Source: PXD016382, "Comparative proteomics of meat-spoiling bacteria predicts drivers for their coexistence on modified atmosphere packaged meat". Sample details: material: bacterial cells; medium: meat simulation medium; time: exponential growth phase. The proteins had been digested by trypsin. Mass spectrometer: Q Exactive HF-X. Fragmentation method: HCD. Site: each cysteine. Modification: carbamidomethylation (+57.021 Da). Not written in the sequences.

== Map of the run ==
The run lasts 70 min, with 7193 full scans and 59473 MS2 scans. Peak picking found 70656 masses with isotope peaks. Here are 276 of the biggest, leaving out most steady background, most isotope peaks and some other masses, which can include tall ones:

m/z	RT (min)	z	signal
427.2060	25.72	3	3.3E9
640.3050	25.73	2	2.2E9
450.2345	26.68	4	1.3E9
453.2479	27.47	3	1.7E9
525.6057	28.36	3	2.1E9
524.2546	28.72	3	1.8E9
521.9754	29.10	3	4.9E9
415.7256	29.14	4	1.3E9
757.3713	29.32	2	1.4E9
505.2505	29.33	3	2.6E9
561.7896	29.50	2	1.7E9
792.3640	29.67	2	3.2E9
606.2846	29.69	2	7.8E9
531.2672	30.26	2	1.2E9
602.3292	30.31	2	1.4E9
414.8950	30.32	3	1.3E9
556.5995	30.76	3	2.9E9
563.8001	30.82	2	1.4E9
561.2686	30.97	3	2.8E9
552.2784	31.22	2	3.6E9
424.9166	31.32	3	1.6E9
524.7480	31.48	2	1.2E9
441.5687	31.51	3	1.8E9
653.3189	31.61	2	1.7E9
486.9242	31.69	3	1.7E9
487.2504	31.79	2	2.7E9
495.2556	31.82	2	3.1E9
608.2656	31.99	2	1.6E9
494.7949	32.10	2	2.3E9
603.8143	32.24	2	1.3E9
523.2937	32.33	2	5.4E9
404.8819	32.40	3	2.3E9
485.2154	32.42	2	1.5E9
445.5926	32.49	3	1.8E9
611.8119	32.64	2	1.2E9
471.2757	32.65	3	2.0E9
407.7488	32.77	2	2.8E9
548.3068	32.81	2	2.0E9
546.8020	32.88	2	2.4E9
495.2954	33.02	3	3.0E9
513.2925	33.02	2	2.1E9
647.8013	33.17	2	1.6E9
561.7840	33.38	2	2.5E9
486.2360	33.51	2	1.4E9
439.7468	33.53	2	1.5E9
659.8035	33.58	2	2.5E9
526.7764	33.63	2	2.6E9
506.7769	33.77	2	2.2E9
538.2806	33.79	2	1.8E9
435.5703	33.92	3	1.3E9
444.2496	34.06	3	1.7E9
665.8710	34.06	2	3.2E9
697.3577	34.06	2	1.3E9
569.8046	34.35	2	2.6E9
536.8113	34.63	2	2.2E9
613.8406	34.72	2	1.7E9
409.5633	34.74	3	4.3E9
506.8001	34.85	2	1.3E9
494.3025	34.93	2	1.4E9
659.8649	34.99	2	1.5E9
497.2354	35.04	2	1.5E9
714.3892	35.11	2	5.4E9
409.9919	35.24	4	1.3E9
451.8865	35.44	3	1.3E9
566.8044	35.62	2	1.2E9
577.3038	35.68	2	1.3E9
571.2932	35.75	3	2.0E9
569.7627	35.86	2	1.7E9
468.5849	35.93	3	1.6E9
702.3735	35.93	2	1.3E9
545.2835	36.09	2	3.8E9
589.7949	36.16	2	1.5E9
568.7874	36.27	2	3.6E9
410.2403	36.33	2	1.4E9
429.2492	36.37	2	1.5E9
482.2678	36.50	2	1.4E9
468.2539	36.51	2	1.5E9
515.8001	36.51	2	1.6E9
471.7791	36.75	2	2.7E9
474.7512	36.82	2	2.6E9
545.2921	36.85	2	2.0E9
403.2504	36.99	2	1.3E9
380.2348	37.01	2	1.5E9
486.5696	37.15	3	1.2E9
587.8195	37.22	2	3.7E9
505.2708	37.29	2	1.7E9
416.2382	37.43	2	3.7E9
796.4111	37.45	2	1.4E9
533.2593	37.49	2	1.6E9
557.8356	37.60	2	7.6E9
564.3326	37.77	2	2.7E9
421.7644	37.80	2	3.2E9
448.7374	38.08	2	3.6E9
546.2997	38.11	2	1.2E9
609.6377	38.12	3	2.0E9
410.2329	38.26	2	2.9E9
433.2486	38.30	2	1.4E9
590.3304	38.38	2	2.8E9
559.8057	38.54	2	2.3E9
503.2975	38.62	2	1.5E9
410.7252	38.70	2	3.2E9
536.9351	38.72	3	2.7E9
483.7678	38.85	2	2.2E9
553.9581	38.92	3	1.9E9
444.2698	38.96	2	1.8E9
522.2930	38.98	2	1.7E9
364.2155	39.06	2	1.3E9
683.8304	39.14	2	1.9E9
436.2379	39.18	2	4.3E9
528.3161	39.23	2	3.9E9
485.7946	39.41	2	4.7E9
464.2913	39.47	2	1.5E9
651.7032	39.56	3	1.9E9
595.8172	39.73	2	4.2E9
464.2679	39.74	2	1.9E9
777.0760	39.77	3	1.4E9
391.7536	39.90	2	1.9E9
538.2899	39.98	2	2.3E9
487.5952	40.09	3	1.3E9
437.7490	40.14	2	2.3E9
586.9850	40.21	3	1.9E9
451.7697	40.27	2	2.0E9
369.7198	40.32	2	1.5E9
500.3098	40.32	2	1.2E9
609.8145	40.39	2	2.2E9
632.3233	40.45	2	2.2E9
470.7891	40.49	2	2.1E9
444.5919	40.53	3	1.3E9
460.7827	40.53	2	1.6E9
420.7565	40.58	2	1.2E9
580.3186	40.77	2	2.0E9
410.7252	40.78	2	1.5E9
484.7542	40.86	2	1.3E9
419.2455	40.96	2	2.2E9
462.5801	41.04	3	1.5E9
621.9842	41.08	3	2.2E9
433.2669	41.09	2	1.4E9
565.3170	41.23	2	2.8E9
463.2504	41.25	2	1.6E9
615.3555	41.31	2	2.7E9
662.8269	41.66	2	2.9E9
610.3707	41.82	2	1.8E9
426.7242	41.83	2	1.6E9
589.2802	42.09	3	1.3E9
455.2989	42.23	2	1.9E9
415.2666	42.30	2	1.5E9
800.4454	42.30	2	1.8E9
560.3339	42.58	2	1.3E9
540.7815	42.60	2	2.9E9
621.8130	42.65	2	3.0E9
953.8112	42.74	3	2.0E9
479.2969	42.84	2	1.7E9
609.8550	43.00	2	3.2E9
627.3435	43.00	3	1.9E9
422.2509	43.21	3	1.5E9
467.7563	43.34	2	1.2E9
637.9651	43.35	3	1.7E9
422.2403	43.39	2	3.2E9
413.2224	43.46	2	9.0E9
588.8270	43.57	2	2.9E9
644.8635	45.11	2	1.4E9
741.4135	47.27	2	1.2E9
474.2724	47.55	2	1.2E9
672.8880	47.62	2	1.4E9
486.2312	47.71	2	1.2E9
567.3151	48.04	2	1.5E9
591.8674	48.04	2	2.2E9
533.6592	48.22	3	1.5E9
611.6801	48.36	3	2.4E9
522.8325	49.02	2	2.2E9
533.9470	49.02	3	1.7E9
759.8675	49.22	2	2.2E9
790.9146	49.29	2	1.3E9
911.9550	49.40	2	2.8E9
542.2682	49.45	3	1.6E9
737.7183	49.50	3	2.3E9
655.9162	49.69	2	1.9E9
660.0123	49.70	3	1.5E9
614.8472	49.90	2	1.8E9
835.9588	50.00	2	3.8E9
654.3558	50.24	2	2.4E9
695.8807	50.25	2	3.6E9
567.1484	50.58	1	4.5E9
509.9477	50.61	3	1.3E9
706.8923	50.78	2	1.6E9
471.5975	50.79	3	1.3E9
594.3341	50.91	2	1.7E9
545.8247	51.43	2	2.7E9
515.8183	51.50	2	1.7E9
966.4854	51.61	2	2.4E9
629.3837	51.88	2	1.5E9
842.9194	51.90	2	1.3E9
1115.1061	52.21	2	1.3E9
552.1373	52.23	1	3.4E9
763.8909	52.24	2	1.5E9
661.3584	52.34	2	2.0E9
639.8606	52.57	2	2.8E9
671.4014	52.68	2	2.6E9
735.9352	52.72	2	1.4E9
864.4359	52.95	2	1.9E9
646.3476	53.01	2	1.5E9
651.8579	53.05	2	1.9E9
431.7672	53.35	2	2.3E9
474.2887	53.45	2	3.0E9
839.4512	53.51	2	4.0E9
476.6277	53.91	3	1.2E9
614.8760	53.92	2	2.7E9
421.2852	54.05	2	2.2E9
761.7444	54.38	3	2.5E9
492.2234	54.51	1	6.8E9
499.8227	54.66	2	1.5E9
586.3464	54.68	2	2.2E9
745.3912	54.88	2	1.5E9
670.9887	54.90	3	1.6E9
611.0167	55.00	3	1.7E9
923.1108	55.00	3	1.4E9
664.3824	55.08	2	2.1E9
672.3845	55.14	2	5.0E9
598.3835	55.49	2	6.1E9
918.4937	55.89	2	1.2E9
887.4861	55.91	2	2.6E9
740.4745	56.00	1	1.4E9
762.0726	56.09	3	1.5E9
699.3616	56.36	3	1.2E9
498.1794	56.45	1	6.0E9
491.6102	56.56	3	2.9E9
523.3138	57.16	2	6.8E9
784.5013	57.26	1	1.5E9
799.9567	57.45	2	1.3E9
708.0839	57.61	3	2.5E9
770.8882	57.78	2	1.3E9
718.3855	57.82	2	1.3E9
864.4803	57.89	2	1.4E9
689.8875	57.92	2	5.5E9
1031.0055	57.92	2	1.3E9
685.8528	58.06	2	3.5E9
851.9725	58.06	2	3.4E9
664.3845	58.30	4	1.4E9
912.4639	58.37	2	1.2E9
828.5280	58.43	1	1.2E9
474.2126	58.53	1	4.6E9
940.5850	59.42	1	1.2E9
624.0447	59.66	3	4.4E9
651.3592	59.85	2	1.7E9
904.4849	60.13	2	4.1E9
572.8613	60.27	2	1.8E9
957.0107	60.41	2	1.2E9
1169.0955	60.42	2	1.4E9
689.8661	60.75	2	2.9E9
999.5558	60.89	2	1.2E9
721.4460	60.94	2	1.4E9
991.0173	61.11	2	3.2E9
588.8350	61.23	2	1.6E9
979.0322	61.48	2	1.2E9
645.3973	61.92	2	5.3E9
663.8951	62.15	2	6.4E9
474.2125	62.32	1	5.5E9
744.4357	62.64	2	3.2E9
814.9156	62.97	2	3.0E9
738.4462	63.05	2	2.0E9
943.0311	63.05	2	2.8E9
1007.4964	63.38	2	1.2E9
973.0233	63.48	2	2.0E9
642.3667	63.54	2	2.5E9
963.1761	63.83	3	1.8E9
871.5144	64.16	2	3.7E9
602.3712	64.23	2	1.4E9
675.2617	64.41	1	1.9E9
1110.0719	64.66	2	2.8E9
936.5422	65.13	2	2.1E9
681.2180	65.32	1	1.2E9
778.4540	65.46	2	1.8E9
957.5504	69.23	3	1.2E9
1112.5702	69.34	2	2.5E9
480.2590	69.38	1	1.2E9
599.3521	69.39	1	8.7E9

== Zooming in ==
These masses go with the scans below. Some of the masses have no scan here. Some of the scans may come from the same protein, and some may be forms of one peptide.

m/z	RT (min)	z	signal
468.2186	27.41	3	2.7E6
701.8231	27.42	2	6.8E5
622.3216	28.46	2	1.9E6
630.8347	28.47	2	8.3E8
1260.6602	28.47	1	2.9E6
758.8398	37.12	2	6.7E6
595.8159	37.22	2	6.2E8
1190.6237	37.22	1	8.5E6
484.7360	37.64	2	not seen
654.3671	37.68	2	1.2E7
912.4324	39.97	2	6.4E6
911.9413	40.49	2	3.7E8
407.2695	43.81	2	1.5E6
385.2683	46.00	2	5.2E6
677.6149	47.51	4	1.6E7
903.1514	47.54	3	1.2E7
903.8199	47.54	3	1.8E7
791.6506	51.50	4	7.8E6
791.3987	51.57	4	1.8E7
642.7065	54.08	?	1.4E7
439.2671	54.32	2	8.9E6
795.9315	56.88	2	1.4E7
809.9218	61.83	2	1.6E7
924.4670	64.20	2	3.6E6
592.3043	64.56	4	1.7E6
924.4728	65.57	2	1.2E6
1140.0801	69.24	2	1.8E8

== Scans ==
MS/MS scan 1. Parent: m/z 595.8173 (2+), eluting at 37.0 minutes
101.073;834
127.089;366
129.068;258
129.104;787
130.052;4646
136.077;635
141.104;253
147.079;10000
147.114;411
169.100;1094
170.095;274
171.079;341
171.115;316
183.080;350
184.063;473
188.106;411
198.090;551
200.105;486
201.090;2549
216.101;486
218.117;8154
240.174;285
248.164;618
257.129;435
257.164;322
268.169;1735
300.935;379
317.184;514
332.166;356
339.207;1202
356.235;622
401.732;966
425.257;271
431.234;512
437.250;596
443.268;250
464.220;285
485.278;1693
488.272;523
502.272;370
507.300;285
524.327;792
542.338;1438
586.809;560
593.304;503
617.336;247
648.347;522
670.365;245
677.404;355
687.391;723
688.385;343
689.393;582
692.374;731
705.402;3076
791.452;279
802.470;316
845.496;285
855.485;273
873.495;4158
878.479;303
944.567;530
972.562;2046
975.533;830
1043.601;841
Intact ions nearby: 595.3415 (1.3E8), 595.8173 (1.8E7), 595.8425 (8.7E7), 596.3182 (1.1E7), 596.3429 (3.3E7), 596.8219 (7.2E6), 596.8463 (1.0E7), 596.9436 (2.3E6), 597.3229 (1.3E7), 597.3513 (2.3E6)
Assignments: 101.073 is a1 | 129.104 is y1-H2O | 147.114 is y1 | 188.106 is a2 | 198.090 is b2-H2O | 216.101 is b2 | 248.164 is y2 | 431.234 is y8-NH3²⁺ | 488.272 is y9²⁺ | 586.809 is p-H2O²⁺ | 593.304 is y5 | 692.374 is y6 | 791.452 is y7 | 878.479 is y8 | 975.533 is y9
Top candidate: QSPSVVMVDTK
Conf.: highly likely, 90%
From: Glycerol dehydrogenase (gldA, A0A2R8A444)
Likely interfering peptide: KQVSVYPAVAQ [z=2] - 147.079 is y1 | 218.117 is y2 | 257.164 is b2 | 356.235 is b3 | 443.268 is b4 | 485.278 is y5 | 542.338 is b5 | 648.347 is y6 | 705.402 is b6 | 873.495 is b8 | 972.562 is b9 | 1043.601 is b10

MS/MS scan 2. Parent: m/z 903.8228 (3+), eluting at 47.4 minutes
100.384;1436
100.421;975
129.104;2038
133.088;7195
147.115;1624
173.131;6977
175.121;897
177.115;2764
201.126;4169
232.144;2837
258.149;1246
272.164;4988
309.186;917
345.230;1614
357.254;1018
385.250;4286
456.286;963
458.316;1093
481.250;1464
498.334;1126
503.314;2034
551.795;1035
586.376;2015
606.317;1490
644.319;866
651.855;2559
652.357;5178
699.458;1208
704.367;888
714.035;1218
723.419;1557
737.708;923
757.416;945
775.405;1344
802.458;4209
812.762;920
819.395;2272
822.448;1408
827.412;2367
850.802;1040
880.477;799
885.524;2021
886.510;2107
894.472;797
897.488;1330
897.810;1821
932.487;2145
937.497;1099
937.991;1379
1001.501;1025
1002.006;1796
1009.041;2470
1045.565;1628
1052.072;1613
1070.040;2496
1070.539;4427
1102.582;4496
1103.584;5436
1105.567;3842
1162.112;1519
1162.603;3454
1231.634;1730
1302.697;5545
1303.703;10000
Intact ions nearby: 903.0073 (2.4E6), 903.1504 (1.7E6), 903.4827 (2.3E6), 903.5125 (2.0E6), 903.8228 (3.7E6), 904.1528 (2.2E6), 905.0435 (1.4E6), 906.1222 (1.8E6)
Assignments: 129.104 is y1-H2O | 147.115 is y1 | 258.149 is y2-H2O | 272.164 is b3 | 357.254 is a4 | 385.250 is b4 | 498.334 is b5 | 606.317 is y5 | 812.762 is y21³⁺ | 822.448 is y14²⁺ | 932.487 is b9-NH3 | 1001.501 is y17²⁺ | 1002.006 is y17²⁺ isotope | 1070.040 is y18²⁺ | 1070.539 is y18²⁺ isotope | 1105.567 is y19²⁺
Top candidate: SALLIAHQDDINRVQAQLDQTTEK picked at isotope +2
Conf.: highly likely, 90%
From: Glycerol dehydrogenase (gldA, A0A2R8A444)

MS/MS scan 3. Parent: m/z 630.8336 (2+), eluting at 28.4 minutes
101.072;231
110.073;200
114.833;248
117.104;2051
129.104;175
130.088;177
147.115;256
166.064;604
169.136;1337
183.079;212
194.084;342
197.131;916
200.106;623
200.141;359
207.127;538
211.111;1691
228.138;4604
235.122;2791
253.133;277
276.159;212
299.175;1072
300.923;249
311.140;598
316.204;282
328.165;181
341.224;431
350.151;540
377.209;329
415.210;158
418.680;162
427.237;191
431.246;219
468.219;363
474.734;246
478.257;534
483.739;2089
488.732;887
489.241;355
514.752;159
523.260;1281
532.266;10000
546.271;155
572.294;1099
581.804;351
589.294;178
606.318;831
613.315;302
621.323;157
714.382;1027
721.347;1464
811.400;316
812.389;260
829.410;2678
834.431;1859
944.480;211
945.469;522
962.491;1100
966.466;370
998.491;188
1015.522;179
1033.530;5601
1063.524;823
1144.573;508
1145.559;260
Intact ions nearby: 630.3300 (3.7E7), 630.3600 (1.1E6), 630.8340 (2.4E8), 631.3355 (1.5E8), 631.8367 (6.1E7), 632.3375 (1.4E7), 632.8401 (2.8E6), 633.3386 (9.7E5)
Assignments: 101.072 is immonium Q | 129.104 is y1-H2O | 130.088 is y1-NH3 | 147.115 is y1 | 200.141 is a2 | 211.111 is b2-NH3 | 228.138 is b2 | 276.159 is y2 | 299.175 is b3 | 328.165 is QAQ internal | 377.209 is y3 | 427.237 is b4 | 478.257 is y4 | 572.294 is y10-H2O²⁺ | 589.294 is y5-NH3 | 606.318 is y5 | 721.347 is y6 | 834.431 is y7 | 944.480 is y8-H2O | 945.469 is y8-NH3 | 962.491 is y8 | 1015.522 is y9-H2O | 1033.530 is y9 | 1144.573 is y10-NH3
Top candidate: VQAQLDQTTEK
Conf.: almost certain, 99%
From: Glycerol dehydrogenase (gldA, A0A2R8A444)

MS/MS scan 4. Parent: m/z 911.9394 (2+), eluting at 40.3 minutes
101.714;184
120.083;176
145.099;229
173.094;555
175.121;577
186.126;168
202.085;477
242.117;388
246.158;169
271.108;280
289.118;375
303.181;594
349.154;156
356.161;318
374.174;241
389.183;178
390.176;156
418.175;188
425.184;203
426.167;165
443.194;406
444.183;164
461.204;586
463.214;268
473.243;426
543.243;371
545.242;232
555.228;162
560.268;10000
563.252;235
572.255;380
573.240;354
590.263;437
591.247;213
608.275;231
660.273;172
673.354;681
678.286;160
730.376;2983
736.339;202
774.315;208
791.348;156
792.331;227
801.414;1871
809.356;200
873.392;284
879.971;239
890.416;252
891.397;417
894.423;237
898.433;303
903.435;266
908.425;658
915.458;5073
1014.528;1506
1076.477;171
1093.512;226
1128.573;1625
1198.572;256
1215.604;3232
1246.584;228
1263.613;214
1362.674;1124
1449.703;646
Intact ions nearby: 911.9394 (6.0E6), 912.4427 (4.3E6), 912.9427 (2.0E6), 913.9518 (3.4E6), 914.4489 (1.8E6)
Assignments: 120.083 is immonium F | 145.099 is a2 | 173.094 is b2 | 175.121 is y1 | 202.085 is SN internal | 242.117 is b3-H2O | 246.158 is y2 | 271.108 is SNS-H2O internal | 289.118 is SNS internal | 303.181 is y3 | 349.154 is NSF internal | 356.161 is b4-H2O | 374.174 is b4 | 443.194 is b5-H2O | 444.183 is b5-NH3 | 461.204 is b5 | 463.214 is y4 | 543.243 is y5-NH3 | 560.268 is y5 | 590.263 is b6-H2O | 591.247 is b6-NH3 | 608.275 is b6 | 673.354 is y6 | 678.286 is b7-NH3 | 730.376 is y7 | 791.348 is b8-H2O | 792.331 is b8-NH3 | 801.414 is y8 | 809.356 is b8 | 890.416 is b9-H2O | 891.397 is b9-NH3 | 898.433 is y9-NH3 | 903.435 is p-NH3²⁺ | 908.425 is b9 | 915.458 is y9 | 1014.528 is y10 | 1076.477 is b11-NH3 | 1093.512 is b11 | 1128.573 is y11 | 1198.572 is y12-NH3 | 1215.604 is y12 | 1246.584 is b13-NH3 | 1263.613 is b13 | 1362.674 is y13 | 1449.703 is y14
Top candidate: ATSNSFSNVNAGLPCGAR
Conf.: almost certain, 99%
From: Glycerol dehydrogenase (gldA, A0A2R8A444)

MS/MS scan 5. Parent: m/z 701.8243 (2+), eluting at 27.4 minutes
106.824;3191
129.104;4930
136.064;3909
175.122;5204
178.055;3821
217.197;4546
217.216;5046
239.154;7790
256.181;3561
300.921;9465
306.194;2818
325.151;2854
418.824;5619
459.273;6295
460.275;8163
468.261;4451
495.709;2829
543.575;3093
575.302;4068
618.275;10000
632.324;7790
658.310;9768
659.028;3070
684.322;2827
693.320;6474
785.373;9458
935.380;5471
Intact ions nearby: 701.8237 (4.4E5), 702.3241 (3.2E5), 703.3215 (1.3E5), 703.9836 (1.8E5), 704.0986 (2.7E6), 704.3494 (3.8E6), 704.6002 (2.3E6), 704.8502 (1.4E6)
Assignments: 175.122 is y1 | 239.154 is b2-NH3 | 256.181 is b2 | 468.261 is b4 | 618.275 is y5 | 693.320 is p-NH3²⁺ | 785.373 is b7 | 935.380 is y8
Top candidate: VRPDMADGCPER
Conf.: highly likely, 90%
From: Topology modulation protein (CKN69_00515, A0A2R7ZY53)

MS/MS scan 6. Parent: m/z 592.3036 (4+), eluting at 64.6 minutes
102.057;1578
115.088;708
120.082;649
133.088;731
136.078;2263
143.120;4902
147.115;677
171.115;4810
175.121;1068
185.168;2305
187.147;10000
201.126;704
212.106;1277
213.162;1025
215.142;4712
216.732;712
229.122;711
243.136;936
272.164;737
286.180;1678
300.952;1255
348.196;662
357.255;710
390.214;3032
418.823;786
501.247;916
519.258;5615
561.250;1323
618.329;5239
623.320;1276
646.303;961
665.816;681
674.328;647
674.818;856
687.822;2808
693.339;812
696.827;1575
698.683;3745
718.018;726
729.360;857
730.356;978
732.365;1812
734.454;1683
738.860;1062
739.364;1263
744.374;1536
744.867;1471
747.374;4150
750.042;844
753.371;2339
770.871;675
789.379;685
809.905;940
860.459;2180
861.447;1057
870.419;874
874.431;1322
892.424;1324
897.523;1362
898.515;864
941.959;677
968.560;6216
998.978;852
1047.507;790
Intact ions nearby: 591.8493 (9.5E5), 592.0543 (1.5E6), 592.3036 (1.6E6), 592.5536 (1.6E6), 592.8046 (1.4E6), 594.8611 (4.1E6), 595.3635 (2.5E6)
Assignments: -
Top candidate: no reliable match

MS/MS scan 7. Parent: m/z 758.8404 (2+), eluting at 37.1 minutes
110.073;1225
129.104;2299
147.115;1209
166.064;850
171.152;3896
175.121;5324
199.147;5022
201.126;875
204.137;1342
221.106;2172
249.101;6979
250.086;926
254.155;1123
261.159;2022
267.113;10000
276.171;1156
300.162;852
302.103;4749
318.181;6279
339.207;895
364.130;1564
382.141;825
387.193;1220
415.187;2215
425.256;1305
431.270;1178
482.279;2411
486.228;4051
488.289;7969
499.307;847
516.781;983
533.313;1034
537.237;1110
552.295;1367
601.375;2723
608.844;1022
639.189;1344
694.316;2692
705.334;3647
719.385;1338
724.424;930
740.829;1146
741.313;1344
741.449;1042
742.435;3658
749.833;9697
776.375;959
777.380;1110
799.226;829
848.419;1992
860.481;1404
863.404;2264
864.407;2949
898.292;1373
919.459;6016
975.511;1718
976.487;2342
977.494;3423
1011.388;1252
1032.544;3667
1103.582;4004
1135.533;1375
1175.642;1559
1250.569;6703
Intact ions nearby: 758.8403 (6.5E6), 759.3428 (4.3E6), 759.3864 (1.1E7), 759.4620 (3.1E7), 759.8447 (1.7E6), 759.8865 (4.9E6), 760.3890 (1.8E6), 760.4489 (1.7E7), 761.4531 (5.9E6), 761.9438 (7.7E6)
Assignments: 110.073 is immonium H | 129.104 is y1-H2O | 147.115 is y1 | 204.137 is y2 | 249.101 is b2-H2O | 261.159 is y3 | 267.113 is b2 | 318.181 is y4 | 364.130 is b3-H2O | 382.141 is b3 | 431.270 is y5 | 488.289 is y6 | 601.375 is y7 | 639.189 is b5-H2O | 694.316 is y13²⁺ | 749.833 is p-H2O²⁺ | 799.226 is b6-H2O | 860.481 is y9 | 898.292 is b7-H2O | 975.511 is y10 | 1011.388 is b8-H2O | 1135.533 is y11 | 1250.569 is y12
Top candidate: EHN[Deamidated]CDCVIGLGGGK
Conf.: almost certain, 99%
From: Glycerol dehydrogenase (gldA, A0A2R8A444)

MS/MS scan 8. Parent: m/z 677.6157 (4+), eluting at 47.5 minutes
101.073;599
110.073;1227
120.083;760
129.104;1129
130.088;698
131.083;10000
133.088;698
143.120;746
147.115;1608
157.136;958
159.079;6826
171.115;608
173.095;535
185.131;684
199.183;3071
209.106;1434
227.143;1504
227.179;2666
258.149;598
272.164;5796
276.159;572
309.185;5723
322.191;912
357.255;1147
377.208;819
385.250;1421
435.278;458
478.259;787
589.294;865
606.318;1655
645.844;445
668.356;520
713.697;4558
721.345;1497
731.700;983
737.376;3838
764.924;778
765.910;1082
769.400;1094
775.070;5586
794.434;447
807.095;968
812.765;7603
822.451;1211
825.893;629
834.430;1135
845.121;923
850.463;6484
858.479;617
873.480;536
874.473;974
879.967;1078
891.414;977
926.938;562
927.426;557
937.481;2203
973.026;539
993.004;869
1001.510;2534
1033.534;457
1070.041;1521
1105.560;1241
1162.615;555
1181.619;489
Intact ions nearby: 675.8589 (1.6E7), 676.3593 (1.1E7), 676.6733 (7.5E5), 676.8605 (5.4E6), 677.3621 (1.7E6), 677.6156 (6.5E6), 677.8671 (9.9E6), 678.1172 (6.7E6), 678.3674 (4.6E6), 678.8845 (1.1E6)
Compared with scan 3, this peptide measures about 1446.78 Da heavier. Shared peaks include that scan's y1, y2, y3, y4, y5, y6, y7 and y9.
Assignments: 101.073 is immonium Q | 110.073 is immonium H | 129.104 is y1-H2O | 130.088 is y1-NH3 | 131.083 is a2 | 147.115 is y1 | 157.136 is AL-CO internal | 159.079 is b2 | 185.131 is AL internal | 199.183 is LL-CO internal | 209.106 is AH internal | 227.179 is LL internal | 258.149 is y2-H2O | 272.164 is b3 | 276.159 is y2 | 322.191 is IAH internal | 357.255 is a4 | 377.208 is y3 | 385.250 is b4 | 435.278 is LIAH internal | 478.259 is y4 | 589.294 is y5-NH3 | 606.318 is y5 | 713.697 is y18³⁺ | 721.345 is y6 | 737.376 is y19³⁺ | 764.924 is b14-H2O²⁺ | 765.910 is y13²⁺ | 775.070 is y20³⁺ | 812.765 is y21³⁺ | 822.451 is y14²⁺ | 834.430 is y7 | 850.463 is y22³⁺ | 873.480 is b16²⁺ | 879.967 is y15²⁺ | 937.481 is y16²⁺ | 993.004 is y17-NH3²⁺ | 1001.510 is y17²⁺ | 1033.534 is y9 | 1070.041 is y18²⁺ | 1105.560 is y19²⁺
Top candidate: SALLIAHQDDINRVQAQLDQTTEK
Conf.: almost certain, 99%
From: Glycerol dehydrogenase (gldA, A0A2R8A444)

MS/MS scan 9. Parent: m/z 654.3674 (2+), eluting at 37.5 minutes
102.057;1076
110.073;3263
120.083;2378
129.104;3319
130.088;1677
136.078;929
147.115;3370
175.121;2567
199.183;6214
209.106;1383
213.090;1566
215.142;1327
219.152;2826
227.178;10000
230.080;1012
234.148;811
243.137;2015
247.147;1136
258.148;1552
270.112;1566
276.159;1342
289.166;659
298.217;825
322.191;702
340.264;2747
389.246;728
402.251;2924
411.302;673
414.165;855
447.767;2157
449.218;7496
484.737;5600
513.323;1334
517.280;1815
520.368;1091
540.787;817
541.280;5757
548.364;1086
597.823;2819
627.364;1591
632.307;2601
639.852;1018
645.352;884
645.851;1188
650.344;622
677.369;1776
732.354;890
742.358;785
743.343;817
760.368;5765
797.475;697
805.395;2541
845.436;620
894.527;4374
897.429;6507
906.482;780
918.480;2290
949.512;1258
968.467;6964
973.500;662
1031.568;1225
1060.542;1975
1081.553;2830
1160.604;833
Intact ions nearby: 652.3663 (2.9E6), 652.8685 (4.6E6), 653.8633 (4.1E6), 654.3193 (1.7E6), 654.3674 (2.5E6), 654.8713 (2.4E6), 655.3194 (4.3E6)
Assignments: 110.073 is immonium H | 175.121 is y1 | 199.183 is a2 | 209.106 is AH internal | 227.178 is b2 | 289.166 is y2 | 298.217 is LIA internal | 322.191 is IAH internal | 340.264 is b3 | 402.251 is y3 | 411.302 is b4 | 449.218 is y7²⁺ | 484.737 is y8²⁺ | 517.280 is y4 | 520.368 is a5 | 541.280 is y9²⁺ | 548.364 is b5 | 597.823 is y10²⁺ | 632.307 is y5 | 645.851 is p-NH3²⁺ | 742.358 is y6-H2O | 743.343 is y6-NH3 | 760.368 is y6 | 897.429 is y7 | 906.482 is b8 | 968.467 is y8 | 1081.553 is y9
Top candidate: LLIAHQDDINR
Conf.: almost certain, 99%
From: Glycerol dehydrogenase (gldA, A0A2R8A444)

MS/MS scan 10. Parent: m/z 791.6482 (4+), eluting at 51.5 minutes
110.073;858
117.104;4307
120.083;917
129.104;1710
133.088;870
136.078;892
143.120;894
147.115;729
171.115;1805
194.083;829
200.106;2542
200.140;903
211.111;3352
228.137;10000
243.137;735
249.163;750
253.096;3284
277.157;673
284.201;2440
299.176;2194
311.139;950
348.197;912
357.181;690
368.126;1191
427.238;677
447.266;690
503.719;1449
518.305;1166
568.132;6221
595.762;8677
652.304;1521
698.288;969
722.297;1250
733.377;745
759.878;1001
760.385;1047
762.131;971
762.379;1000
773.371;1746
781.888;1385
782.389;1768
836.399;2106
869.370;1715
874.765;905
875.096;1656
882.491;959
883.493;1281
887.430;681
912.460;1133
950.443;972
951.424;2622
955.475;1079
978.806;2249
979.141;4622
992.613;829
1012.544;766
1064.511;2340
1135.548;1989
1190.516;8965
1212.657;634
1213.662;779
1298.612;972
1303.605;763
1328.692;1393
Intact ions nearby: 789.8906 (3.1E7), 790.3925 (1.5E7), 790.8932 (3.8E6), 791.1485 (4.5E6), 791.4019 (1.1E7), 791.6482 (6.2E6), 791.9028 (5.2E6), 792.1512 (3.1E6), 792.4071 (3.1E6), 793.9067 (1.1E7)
Assignments: 110.073 is immonium H | 120.083 is immonium F | 200.106 is QA internal | 200.140 is a2 | 211.111 is b2-NH3 | 228.137 is b2 | 243.137 is IE internal | 299.176 is b3 | 357.181 is QLD internal | 427.238 is b4 | 503.719 is y8²⁺ | 595.762 is y10²⁺ | 652.304 is y11²⁺ | 722.297 is y6 | 773.371 is y13²⁺ | 869.370 is y7 | 887.430 is y15²⁺ | 955.475 is y24³⁺ | 979.141 is y25³⁺ | 1190.516 is y10 | 1303.605 is y11
Top candidate: VQAQLDQTTEKFN[Deamidated]IEIIPSHFNGECSR picked at isotope +1
Conf.: more likely than not, 75%
Other candidates: VQAQLDQTTEKFNIEIIPSHFNGECSR picked at isotope +2, less likely, 10%; something unlisted, less likely, 15%
From: Glycerol dehydrogenase (gldA, A0A2R8A444)

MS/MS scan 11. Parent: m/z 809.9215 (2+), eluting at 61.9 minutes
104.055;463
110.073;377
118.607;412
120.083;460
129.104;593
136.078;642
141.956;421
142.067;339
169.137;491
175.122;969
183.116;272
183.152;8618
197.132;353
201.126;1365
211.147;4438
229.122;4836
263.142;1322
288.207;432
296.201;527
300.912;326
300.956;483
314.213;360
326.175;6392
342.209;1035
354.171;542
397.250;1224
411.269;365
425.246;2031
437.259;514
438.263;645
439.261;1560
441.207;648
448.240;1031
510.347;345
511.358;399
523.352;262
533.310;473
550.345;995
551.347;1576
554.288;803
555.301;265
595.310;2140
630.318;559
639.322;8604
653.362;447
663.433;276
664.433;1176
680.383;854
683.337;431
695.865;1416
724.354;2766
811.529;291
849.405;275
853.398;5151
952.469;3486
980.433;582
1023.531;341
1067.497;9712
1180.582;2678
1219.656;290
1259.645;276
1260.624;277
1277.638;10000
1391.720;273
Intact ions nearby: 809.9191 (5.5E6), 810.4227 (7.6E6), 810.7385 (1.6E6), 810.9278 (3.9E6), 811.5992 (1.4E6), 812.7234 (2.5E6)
Assignments: 120.083 is immonium F | 175.122 is y1 | 183.152 is IP-CO internal | 201.126 is a2 | 211.147 is IP internal | 229.122 is b2 | 288.207 is y2 | 314.213 is a3 | 326.175 is DIP internal | 342.209 is b3 | 411.269 is a4 | 425.246 is PIDV internal | 439.261 is b4 | 448.240 is y3 | 554.288 is PIDVE internal | 595.310 is y4 | 630.318 is y10-H2O²⁺ | 639.322 is y10²⁺ | 683.337 is PIDVEE internal | 695.865 is y11²⁺ | 724.354 is y5 | 853.398 is y6 | 952.469 is y7 | 1067.497 is y8 | 1180.582 is y9 | 1277.638 is y10
Top candidate: LDIPIDVEEFCLR
Conf.: almost certain, 99%
From: Aminotransferase (CKN69_07635, A0A7Z8CYZ9)

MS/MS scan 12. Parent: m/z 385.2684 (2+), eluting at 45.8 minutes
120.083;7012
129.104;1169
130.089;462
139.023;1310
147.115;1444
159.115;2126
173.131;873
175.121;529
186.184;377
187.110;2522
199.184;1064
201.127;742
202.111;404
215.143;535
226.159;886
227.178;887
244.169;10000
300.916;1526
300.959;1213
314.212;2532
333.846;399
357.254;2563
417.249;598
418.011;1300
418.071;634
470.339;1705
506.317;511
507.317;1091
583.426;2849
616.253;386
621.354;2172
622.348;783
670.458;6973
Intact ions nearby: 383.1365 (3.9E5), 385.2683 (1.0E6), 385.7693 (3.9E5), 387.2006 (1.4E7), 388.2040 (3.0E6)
Assignments: 129.104 is y1-H2O | 130.089 is y1-NH3 | 147.115 is y1 | 159.115 is a2 | 173.131 is SL-CO internal | 187.110 is b2 | 199.184 is LI-CO internal | 201.127 is SL internal | 226.159 is y2-H2O | 227.178 is LI internal | 244.169 is y2 | 314.212 is SLI internal | 357.254 is y3 | 470.339 is y4 | 583.426 is y5 | 670.458 is y6
Top candidate: VSLILPK
Conf.: almost certain, 99%
From: Aminotransferase (CKN69_07635, A0A7Z8CYZ9)

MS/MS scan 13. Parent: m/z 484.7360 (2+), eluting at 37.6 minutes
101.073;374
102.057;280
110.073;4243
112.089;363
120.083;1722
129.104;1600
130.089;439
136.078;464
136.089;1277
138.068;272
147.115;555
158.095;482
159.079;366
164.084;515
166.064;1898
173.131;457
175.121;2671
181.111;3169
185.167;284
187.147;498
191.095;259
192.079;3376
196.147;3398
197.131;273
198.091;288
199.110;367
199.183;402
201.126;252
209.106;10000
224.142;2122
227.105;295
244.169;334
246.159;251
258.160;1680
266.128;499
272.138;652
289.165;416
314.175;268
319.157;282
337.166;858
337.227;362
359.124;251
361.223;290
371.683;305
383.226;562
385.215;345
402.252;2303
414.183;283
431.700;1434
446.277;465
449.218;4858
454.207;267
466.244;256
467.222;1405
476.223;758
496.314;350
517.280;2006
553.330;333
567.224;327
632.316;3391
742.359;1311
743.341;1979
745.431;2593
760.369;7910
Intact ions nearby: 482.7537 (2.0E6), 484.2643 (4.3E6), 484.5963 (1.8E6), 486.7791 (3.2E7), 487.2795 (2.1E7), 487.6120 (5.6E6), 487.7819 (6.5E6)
Compared with scan 9, this peptide measures about 339.26 Da lighter. Recurring here: that scan's y1, y2, y3, y4, y6 and y7²⁺. Moved by the same mass: that scan's b5 to 209.106 (b2 here), b8 to 567.224 (b5 here).
Assignments: 101.073 is immonium Q | 110.073 is immonium H | 112.089 is immonium R-NH3 | 158.095 is y1-NH3 | 175.121 is y1 | 181.111 is a2 | 191.095 is b2-H2O | 209.106 is b2 | 266.128 is HQ internal | 272.138 is y2-NH3 | 289.165 is y2 | 319.157 is b3-H2O | 337.166 is b3 | 359.124 is QDD internal | 371.683 is y6-H2O²⁺ | 402.252 is y3 | 449.218 is y7²⁺ | 476.223 is p-NH3²⁺ | 517.280 is y4 | 567.224 is b5 | 742.359 is y6-H2O | 743.341 is y6-NH3 | 760.369 is y6
Top candidate: AHQDDINR
Conf.: almost certain, 99%
From: Glycerol dehydrogenase (gldA, A0A2R8A444)

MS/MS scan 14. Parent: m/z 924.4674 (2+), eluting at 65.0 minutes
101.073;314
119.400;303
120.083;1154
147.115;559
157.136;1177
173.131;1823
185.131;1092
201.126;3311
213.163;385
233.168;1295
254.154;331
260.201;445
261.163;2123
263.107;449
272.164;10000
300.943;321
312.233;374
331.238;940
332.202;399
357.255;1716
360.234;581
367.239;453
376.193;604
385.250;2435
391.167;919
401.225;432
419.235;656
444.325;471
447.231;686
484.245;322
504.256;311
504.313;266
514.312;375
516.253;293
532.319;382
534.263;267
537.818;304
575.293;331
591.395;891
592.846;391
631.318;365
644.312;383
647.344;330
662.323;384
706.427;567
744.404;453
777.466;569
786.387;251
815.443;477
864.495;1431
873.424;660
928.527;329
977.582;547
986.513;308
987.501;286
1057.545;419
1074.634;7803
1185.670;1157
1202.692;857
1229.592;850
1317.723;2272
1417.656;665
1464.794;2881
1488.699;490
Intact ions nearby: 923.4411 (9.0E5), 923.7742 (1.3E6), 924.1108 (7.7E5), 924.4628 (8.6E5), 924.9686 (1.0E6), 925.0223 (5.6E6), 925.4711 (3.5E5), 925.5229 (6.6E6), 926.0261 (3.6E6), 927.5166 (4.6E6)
Assignments: 120.083 is immonium F | 233.168 is a2 | 261.163 is b2 | 360.234 is b3 | 786.387 is y6 | 873.424 is y7 | 986.513 is y8 | 1057.545 is y9 | 1229.592 is y11 | 1417.656 is y13 | 1488.699 is y14
Top candidate: FLVAGMGDALSTYFEAR
Conf.: highly likely, 90%
From: Glycerol dehydrogenase (gldA, A0A2R8A444)

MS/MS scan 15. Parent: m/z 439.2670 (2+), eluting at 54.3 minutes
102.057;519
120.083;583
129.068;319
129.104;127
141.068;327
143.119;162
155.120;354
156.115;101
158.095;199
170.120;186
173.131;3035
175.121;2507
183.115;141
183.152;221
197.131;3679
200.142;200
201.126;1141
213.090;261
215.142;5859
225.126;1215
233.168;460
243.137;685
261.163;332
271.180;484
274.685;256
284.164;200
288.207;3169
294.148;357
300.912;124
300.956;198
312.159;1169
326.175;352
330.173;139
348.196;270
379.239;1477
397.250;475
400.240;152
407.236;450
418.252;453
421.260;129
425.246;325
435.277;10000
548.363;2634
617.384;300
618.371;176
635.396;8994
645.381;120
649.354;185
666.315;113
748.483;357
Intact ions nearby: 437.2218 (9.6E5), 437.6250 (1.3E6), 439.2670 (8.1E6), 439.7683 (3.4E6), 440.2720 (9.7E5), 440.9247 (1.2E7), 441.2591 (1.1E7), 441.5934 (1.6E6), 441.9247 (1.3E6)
Assignments: 102.057 is a1 | 120.083 is immonium F | 158.095 is y1-NH3 | 173.131 is LS-CO internal | 175.121 is y1 | 183.115 is LS-H2O internal | 201.126 is LS internal | 215.142 is a2 | 225.126 is b2-H2O | 233.168 is LF-CO internal | 243.137 is b2 | 261.163 is LF internal | 271.180 is y2-NH3 | 274.685 is y4²⁺ | 288.207 is y2 | 312.159 is b3-H2O | 330.173 is b3 | 348.196 is SLF internal | 418.252 is y3-NH3 | 425.246 is b4-H2O | 435.277 is y3 | 548.363 is y4 | 617.384 is y5-H2O | 618.371 is y5-NH3 | 635.396 is y5 | 748.483 is y6
Top candidate: ELSLFLR
Conf.: almost certain, 98%
From: Aminotransferase (CKN69_07635, A0A7Z8CYZ9)

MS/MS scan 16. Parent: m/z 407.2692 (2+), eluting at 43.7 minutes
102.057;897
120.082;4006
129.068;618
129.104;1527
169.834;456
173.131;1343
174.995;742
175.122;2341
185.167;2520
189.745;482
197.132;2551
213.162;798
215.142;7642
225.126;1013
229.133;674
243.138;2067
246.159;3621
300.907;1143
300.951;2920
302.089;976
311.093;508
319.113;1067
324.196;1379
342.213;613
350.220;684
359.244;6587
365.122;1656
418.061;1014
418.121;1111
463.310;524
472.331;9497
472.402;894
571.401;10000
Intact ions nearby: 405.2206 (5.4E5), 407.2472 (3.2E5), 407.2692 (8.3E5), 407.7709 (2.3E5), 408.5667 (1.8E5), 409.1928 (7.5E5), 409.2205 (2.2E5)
Assignments: 102.057 is a1 | 175.122 is y1 | 185.167 is IV-CO internal | 213.162 is IV internal | 215.142 is a2 | 225.126 is b2-H2O | 229.133 is y2-NH3 | 243.138 is b2 | 246.159 is y2 | 324.196 is b3-H2O | 359.244 is y3 | 472.331 is y4 | 571.401 is y5
Top candidate: EIVLLAR
Conf.: almost certain, 99%
From: Aminotransferase (CKN69_07635, A0A7Z8CYZ9)

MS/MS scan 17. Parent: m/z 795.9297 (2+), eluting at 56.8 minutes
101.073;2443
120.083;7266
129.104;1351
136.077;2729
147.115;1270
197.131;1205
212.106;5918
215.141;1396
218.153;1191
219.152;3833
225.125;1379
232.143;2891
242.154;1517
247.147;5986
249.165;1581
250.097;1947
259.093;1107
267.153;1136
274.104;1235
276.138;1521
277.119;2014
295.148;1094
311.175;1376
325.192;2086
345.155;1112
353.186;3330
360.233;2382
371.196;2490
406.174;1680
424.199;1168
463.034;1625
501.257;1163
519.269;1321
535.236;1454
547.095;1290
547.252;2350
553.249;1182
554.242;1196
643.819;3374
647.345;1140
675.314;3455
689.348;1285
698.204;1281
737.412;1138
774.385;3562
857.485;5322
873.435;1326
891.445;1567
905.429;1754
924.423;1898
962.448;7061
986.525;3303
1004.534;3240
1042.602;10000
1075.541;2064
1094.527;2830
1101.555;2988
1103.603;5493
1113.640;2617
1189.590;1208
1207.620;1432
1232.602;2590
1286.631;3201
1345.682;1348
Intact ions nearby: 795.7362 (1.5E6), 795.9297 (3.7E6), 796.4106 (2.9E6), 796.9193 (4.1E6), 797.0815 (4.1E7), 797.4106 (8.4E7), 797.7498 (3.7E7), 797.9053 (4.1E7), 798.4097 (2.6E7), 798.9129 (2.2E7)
Assignments: 120.083 is immonium F | 1042.602 is y10 | 1113.640 is y11
Top candidate: LGFCAPTDTLVAGLR
Conf.: about even, 60%
Other candidates: something unlisted, about even, 40%
From: Aminotransferase (CKN69_07635, A0A7Z8CYZ9), if the peptide is right

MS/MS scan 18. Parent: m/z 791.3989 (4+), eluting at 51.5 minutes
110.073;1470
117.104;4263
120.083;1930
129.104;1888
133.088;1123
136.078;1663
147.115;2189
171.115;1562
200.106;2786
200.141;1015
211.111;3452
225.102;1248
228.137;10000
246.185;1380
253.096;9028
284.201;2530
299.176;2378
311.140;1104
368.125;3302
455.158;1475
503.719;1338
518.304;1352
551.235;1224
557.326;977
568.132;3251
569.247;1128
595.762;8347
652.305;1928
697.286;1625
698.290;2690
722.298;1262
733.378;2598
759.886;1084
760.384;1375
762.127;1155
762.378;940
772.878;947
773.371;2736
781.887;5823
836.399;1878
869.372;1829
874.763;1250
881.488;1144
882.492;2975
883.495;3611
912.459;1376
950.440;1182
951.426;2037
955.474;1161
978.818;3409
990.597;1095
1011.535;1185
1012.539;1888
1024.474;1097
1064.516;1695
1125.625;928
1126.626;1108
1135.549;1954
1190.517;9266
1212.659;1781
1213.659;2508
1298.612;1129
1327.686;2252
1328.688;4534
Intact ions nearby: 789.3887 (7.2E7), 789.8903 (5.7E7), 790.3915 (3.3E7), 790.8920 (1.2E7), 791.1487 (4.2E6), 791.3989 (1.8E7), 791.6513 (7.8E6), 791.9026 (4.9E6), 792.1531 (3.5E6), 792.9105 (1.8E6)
Assignments: 110.073 is immonium H | 120.083 is immonium F | 200.141 is a2 | 211.111 is b2-NH3 | 228.137 is b2 | 299.176 is b3 | 503.719 is y8²⁺ | 551.235 is y4 | 595.762 is y10²⁺ | 652.305 is y11²⁺ | 722.298 is y6 | 773.371 is y13²⁺ | 869.372 is y7 | 874.763 is y22³⁺ | 912.459 is y23³⁺ | 978.818 is y25³⁺ | 1190.517 is y10
Top candidate: VQAQLDQTTEKFNIEIIPSHFNGECSR picked at isotope +1
Conf.: more likely than not, 75%
Other candidates: VQAQLDQTTEKFN[Deamidated]IEIIPSHFNGECSR, less likely, 10%; something unlisted, less likely, 15%
From: Glycerol dehydrogenase (gldA, A0A2R8A444)

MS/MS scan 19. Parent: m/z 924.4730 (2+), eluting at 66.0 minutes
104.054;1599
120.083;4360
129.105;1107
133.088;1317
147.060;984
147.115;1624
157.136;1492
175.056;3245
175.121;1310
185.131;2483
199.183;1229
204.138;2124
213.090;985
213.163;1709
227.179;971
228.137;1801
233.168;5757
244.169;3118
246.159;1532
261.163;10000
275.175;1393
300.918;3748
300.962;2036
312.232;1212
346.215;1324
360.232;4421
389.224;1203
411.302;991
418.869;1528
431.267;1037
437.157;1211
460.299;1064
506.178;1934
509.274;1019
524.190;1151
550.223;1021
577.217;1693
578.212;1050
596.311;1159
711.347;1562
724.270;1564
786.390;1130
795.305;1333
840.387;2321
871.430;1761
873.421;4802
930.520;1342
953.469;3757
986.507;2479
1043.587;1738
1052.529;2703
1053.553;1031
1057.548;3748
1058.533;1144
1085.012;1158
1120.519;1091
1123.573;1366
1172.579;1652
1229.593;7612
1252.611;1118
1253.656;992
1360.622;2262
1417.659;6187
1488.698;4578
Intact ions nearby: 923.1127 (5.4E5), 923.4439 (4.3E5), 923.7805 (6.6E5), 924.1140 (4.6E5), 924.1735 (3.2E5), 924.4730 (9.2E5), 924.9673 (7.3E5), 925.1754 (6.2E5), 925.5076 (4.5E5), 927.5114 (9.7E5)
The same precursor as scan 14. Shared peaks include scan 14's b3, y6, y7, y8, y9, y11, y13 and y14.
Assignments: 104.054 is immonium M | 120.083 is immonium F | 157.136 is AL-CO internal | 175.121 is y1 | 185.131 is AL internal | 213.163 is LV internal | 228.137 is VAG internal | 233.168 is a2 | 246.159 is y2 | 261.163 is b2 | 360.232 is b3 | 431.267 is b4 | 786.390 is y6 | 873.421 is y7 | 986.507 is y8 | 1057.548 is y9 | 1172.579 is y10 | 1229.593 is y11 | 1417.659 is y13 | 1488.698 is y14
Top candidate: FLVAGMGDALSTYFEAR
Conf.: highly likely, 90%
From: Glycerol dehydrogenase (gldA, A0A2R8A444)

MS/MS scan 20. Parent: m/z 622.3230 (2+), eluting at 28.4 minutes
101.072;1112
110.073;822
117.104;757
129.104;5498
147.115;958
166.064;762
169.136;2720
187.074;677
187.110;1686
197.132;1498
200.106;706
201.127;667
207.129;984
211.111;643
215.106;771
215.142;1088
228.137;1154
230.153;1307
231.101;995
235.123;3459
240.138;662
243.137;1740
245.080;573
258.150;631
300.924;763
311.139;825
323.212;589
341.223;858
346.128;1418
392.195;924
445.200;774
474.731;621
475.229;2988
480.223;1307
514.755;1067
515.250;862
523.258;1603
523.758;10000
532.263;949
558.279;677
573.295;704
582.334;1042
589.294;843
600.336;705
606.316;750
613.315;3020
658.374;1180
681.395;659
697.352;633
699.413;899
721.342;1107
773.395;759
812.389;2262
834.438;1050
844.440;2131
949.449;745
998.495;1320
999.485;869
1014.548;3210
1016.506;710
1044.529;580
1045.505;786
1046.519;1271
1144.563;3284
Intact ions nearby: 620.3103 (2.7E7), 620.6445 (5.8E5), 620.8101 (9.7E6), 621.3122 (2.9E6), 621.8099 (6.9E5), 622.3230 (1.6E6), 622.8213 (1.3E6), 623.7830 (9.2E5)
Relative to scan 3, the neutral mass is about 17.02 Da lighter. Shared peaks include scan 3's b2, y1, y5, y6 and y7. Moved by the same mass: that scan's y9 to 1016.506.
Assignments: 101.072 is immonium Q | 129.104 is y1-H2O | 147.115 is y1 | 211.111 is b2-NH3 | 228.137 is b2 | 258.150 is y2-H2O | 392.195 is b4-H2O | 589.294 is y5-NH3 | 606.316 is y5 | 613.315 is p-H2O²⁺ | 721.342 is y6 | 834.438 is y7 | 998.495 is y9-H2O | 1016.506 is y9 | 1144.563 is y10
Top candidate: VQAQ[Ammonia-loss]LDQTTEK
Conf.: more likely than not, 75%
Other candidates: something unlisted, less likely, 25%
From: Glycerol dehydrogenase (gldA, A0A2R8A444), if the peptide is right

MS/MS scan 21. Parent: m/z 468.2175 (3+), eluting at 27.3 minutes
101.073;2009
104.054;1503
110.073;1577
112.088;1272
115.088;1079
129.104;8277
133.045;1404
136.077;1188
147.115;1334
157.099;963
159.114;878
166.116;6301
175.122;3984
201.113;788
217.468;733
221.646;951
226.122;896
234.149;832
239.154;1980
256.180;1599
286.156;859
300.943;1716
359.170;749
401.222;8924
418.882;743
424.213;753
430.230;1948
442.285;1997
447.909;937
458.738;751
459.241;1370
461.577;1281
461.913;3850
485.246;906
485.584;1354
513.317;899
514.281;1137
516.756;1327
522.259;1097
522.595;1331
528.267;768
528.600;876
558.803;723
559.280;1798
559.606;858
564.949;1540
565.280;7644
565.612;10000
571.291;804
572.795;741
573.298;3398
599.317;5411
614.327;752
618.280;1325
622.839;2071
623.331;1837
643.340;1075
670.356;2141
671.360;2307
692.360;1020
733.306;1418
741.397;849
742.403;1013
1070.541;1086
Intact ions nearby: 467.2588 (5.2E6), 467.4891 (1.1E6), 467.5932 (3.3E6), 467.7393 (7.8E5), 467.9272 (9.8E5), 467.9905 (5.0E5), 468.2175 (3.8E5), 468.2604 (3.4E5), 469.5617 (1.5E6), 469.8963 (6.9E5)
The same neutral mass as scan 5, in a different charge state and at about the same time. Recurring here: that scan's b2, y1 and y5.
Assignments: 104.054 is immonium M | 112.088 is immonium R-NH3 | 133.045 is immonium C(cam) | 175.122 is y1 | 201.113 is y3²⁺ | 226.122 is b4-NH3²⁺ | 239.154 is b2-NH3 | 256.180 is b2 | 286.156 is y2-H2O | 401.222 is y3 | 599.317 is b5 | 618.280 is y5 | 670.356 is b6 | 733.306 is y6
Top candidate: VRPDMADGCPER
Conf.: highly likely, 90%
From: Topology modulation protein (CKN69_00515, A0A2R7ZY53)

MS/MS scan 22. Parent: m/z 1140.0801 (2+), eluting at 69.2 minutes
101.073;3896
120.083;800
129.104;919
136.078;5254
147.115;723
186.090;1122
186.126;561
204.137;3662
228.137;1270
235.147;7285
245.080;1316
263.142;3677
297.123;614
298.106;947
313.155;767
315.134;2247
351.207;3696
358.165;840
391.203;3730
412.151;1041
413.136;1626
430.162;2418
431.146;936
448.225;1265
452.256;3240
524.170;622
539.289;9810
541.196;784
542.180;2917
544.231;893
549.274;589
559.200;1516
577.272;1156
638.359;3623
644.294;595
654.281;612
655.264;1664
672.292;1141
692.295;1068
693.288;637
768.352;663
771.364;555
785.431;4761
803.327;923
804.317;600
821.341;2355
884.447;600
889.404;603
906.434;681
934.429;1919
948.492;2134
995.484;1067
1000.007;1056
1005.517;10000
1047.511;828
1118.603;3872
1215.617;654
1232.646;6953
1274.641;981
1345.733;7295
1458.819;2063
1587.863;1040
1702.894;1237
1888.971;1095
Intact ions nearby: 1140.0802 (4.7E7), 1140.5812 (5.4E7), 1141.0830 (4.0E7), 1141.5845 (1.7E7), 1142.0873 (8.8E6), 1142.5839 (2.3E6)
Assignments: 101.073 is immonium Q | 120.083 is immonium F | 129.104 is y1-H2O | 136.078 is immonium Y | 147.115 is y1 | 186.090 is QG internal | 186.126 is y2-H2O | 204.137 is y2 | 228.137 is VQ internal | 235.147 is a2 | 245.080 is ED internal | 263.142 is b2 | 297.123 is QGE-H2O internal | 315.134 is QGE internal | 351.207 is y3 | 358.165 is DEI internal | 391.203 is b3 | 430.162 is QGED internal | 431.146 is GEDE internal | 448.225 is b4 | 452.256 is y4 | 539.289 is y5 | 549.274 is a5 | 577.272 is b5 | 638.359 is y6 | 692.295 is b6 | 785.431 is y7 | 803.327 is b7-H2O | 804.317 is b7-NH3 | 821.341 is b7 | 906.434 is a8 | 934.429 is b8 | 948.492 is y8 | 1000.007 is y18-H2O²⁺ | 1005.517 is y9 | 1047.511 is b9 | 1118.603 is y10 | 1215.617 is y11-NH3 | 1232.646 is y11 | 1274.641 is b11 | 1345.733 is y12 | 1458.819 is y13 | 1587.863 is y14 | 1702.894 is y15 | 1888.971 is y17
Top candidate: YVQGEDEILNLGYFVSTFGK
Conf.: almost certain, 99%
From: Glycerol dehydrogenase (gldA, A0A2R8A444)

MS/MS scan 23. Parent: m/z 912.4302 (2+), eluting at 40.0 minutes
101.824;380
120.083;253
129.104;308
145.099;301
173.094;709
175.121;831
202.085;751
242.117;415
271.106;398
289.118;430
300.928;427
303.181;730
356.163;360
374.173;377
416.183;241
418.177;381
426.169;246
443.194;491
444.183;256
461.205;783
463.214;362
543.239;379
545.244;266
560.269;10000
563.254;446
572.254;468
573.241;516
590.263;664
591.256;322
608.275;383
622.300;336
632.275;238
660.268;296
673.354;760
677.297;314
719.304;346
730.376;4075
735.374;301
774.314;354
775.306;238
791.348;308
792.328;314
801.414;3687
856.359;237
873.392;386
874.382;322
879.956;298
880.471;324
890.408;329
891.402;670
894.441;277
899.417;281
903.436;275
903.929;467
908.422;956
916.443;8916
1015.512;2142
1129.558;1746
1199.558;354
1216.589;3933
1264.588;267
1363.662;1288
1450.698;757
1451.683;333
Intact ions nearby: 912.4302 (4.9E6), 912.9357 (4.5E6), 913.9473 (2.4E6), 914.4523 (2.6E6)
Compared with scan 4, this peptide measures about 0.98 Da heavier. The peaks in common include scan 4's b9, y1, y3, y4, y5, y6, y7 and y8. Moved by the same mass: scan 4's b13 to 1264.588, y9 to 916.443, y10 to 1015.512, y11 to 1129.558, y12 to 1216.589.
Assignments: 120.083 is immonium F | 145.099 is a2 | 173.094 is b2 | 175.121 is y1 | 202.085 is SN internal | 242.117 is b3-H2O | 271.106 is SNS-H2O internal | 289.118 is SNS internal | 303.181 is y3 | 356.163 is b4-H2O | 374.173 is b4 | 416.183 is SNVN[Deamidated] internal | 443.194 is b5-H2O | 444.183 is b5-NH3 | 461.205 is b5 | 463.214 is y4 | 543.239 is y5-NH3 | 560.269 is y5 | 590.263 is b6-H2O | 608.275 is b6 | 673.354 is y6 | 677.297 is b7-H2O | 730.376 is y7 | 791.348 is b8-H2O | 792.328 is b8-NH3 | 801.414 is y8 | 890.408 is b9-H2O | 891.402 is b9-NH3 | 899.417 is y9-NH3 | 908.422 is b9 | 916.443 is y9 | 1015.512 is y10 | 1129.558 is y11 | 1199.558 is y12-NH3 | 1216.589 is y12 | 1264.588 is b13 | 1363.662 is y13 | 1450.698 is y14
Top candidate: ATSNSFSNVN[Deamidated]AGLPCGAR
Conf.: almost certain, 99%
From: Glycerol dehydrogenase (gldA, A0A2R8A444)

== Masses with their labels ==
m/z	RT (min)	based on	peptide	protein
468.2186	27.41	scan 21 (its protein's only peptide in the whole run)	VRPDMADGCPER	Topology modulation protein (A0A2R7ZY53) (rests on one peptide)
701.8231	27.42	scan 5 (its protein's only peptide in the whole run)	VRPDMADGCPER	Topology modulation protein (A0A2R7ZY53) (rests on one peptide)
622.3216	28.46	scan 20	VQAQ[Ammonia-loss]LDQTTEK (uncertain)	gldA, if the peptide is right
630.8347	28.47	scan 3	VQAQLDQTTEK	gldA
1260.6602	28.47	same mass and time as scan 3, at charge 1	VQAQLDQTTEK	gldA
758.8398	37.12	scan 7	EHN[Deamidated]CDCVIGLGGGK	gldA
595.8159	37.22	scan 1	QSPSVVMVDTK	gldA
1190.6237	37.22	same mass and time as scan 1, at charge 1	QSPSVVMVDTK	gldA
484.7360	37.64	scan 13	AHQDDINR	gldA
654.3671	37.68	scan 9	LLIAHQDDINR	gldA
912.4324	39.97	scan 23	ATSNSFSNVN[Deamidated]AGLPCGAR	gldA
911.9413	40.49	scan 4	ATSNSFSNVNAGLPCGAR	gldA
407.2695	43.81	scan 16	EIVLLAR	Aminotransferase (A0A7Z8CYZ9)
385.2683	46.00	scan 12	VSLILPK	Aminotransferase (A0A7Z8CYZ9)
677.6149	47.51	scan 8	SALLIAHQDDINRVQAQLDQTTEK	gldA
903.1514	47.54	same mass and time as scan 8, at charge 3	SALLIAHQDDINRVQAQLDQTTEK	gldA
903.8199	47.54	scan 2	SALLIAHQDDINRVQAQLDQTTEK picked at isotope +2	gldA
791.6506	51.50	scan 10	VQAQLDQTTEKFN[Deamidated]IEIIPSHFNGECSR picked at isotope +1 (uncertain)	gldA
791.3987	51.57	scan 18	VQAQLDQTTEKFNIEIIPSHFNGECSR picked at isotope +1 (uncertain)	gldA
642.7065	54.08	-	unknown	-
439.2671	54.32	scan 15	ELSLFLR	Aminotransferase (A0A7Z8CYZ9)
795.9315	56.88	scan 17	LGFCAPTDTLVAGLR (uncertain)	Aminotransferase (A0A7Z8CYZ9), if the peptide is right
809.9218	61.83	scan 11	LDIPIDVEEFCLR	Aminotransferase (A0A7Z8CYZ9)
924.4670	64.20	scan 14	FLVAGMGDALSTYFEAR	gldA
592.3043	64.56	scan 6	unknown	-
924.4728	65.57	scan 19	FLVAGMGDALSTYFEAR	gldA
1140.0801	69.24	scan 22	YVQGEDEILNLGYFVSTFGK	gldA

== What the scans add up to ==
- Scans 1, 2, 3, 4, 7, 8, 9, 10, 13, 14, 18, 19, 22 and 23: 10 peptides of Glycerol dehydrogenase (gldA, A0A2R8A444). These scans cover residues 11-70, 82-95, 143-153 and 162-196 of its 376 residues. Scan 20 may belong here too.
- Scans 11, 12, 15 and 16: 4 peptides of Aminotransferase (CKN69_07635, A0A7Z8CYZ9). These scans cover residues 177-183, 298-304, 313-325 and 363-369 of its 373 residues. Scan 17 may belong here too.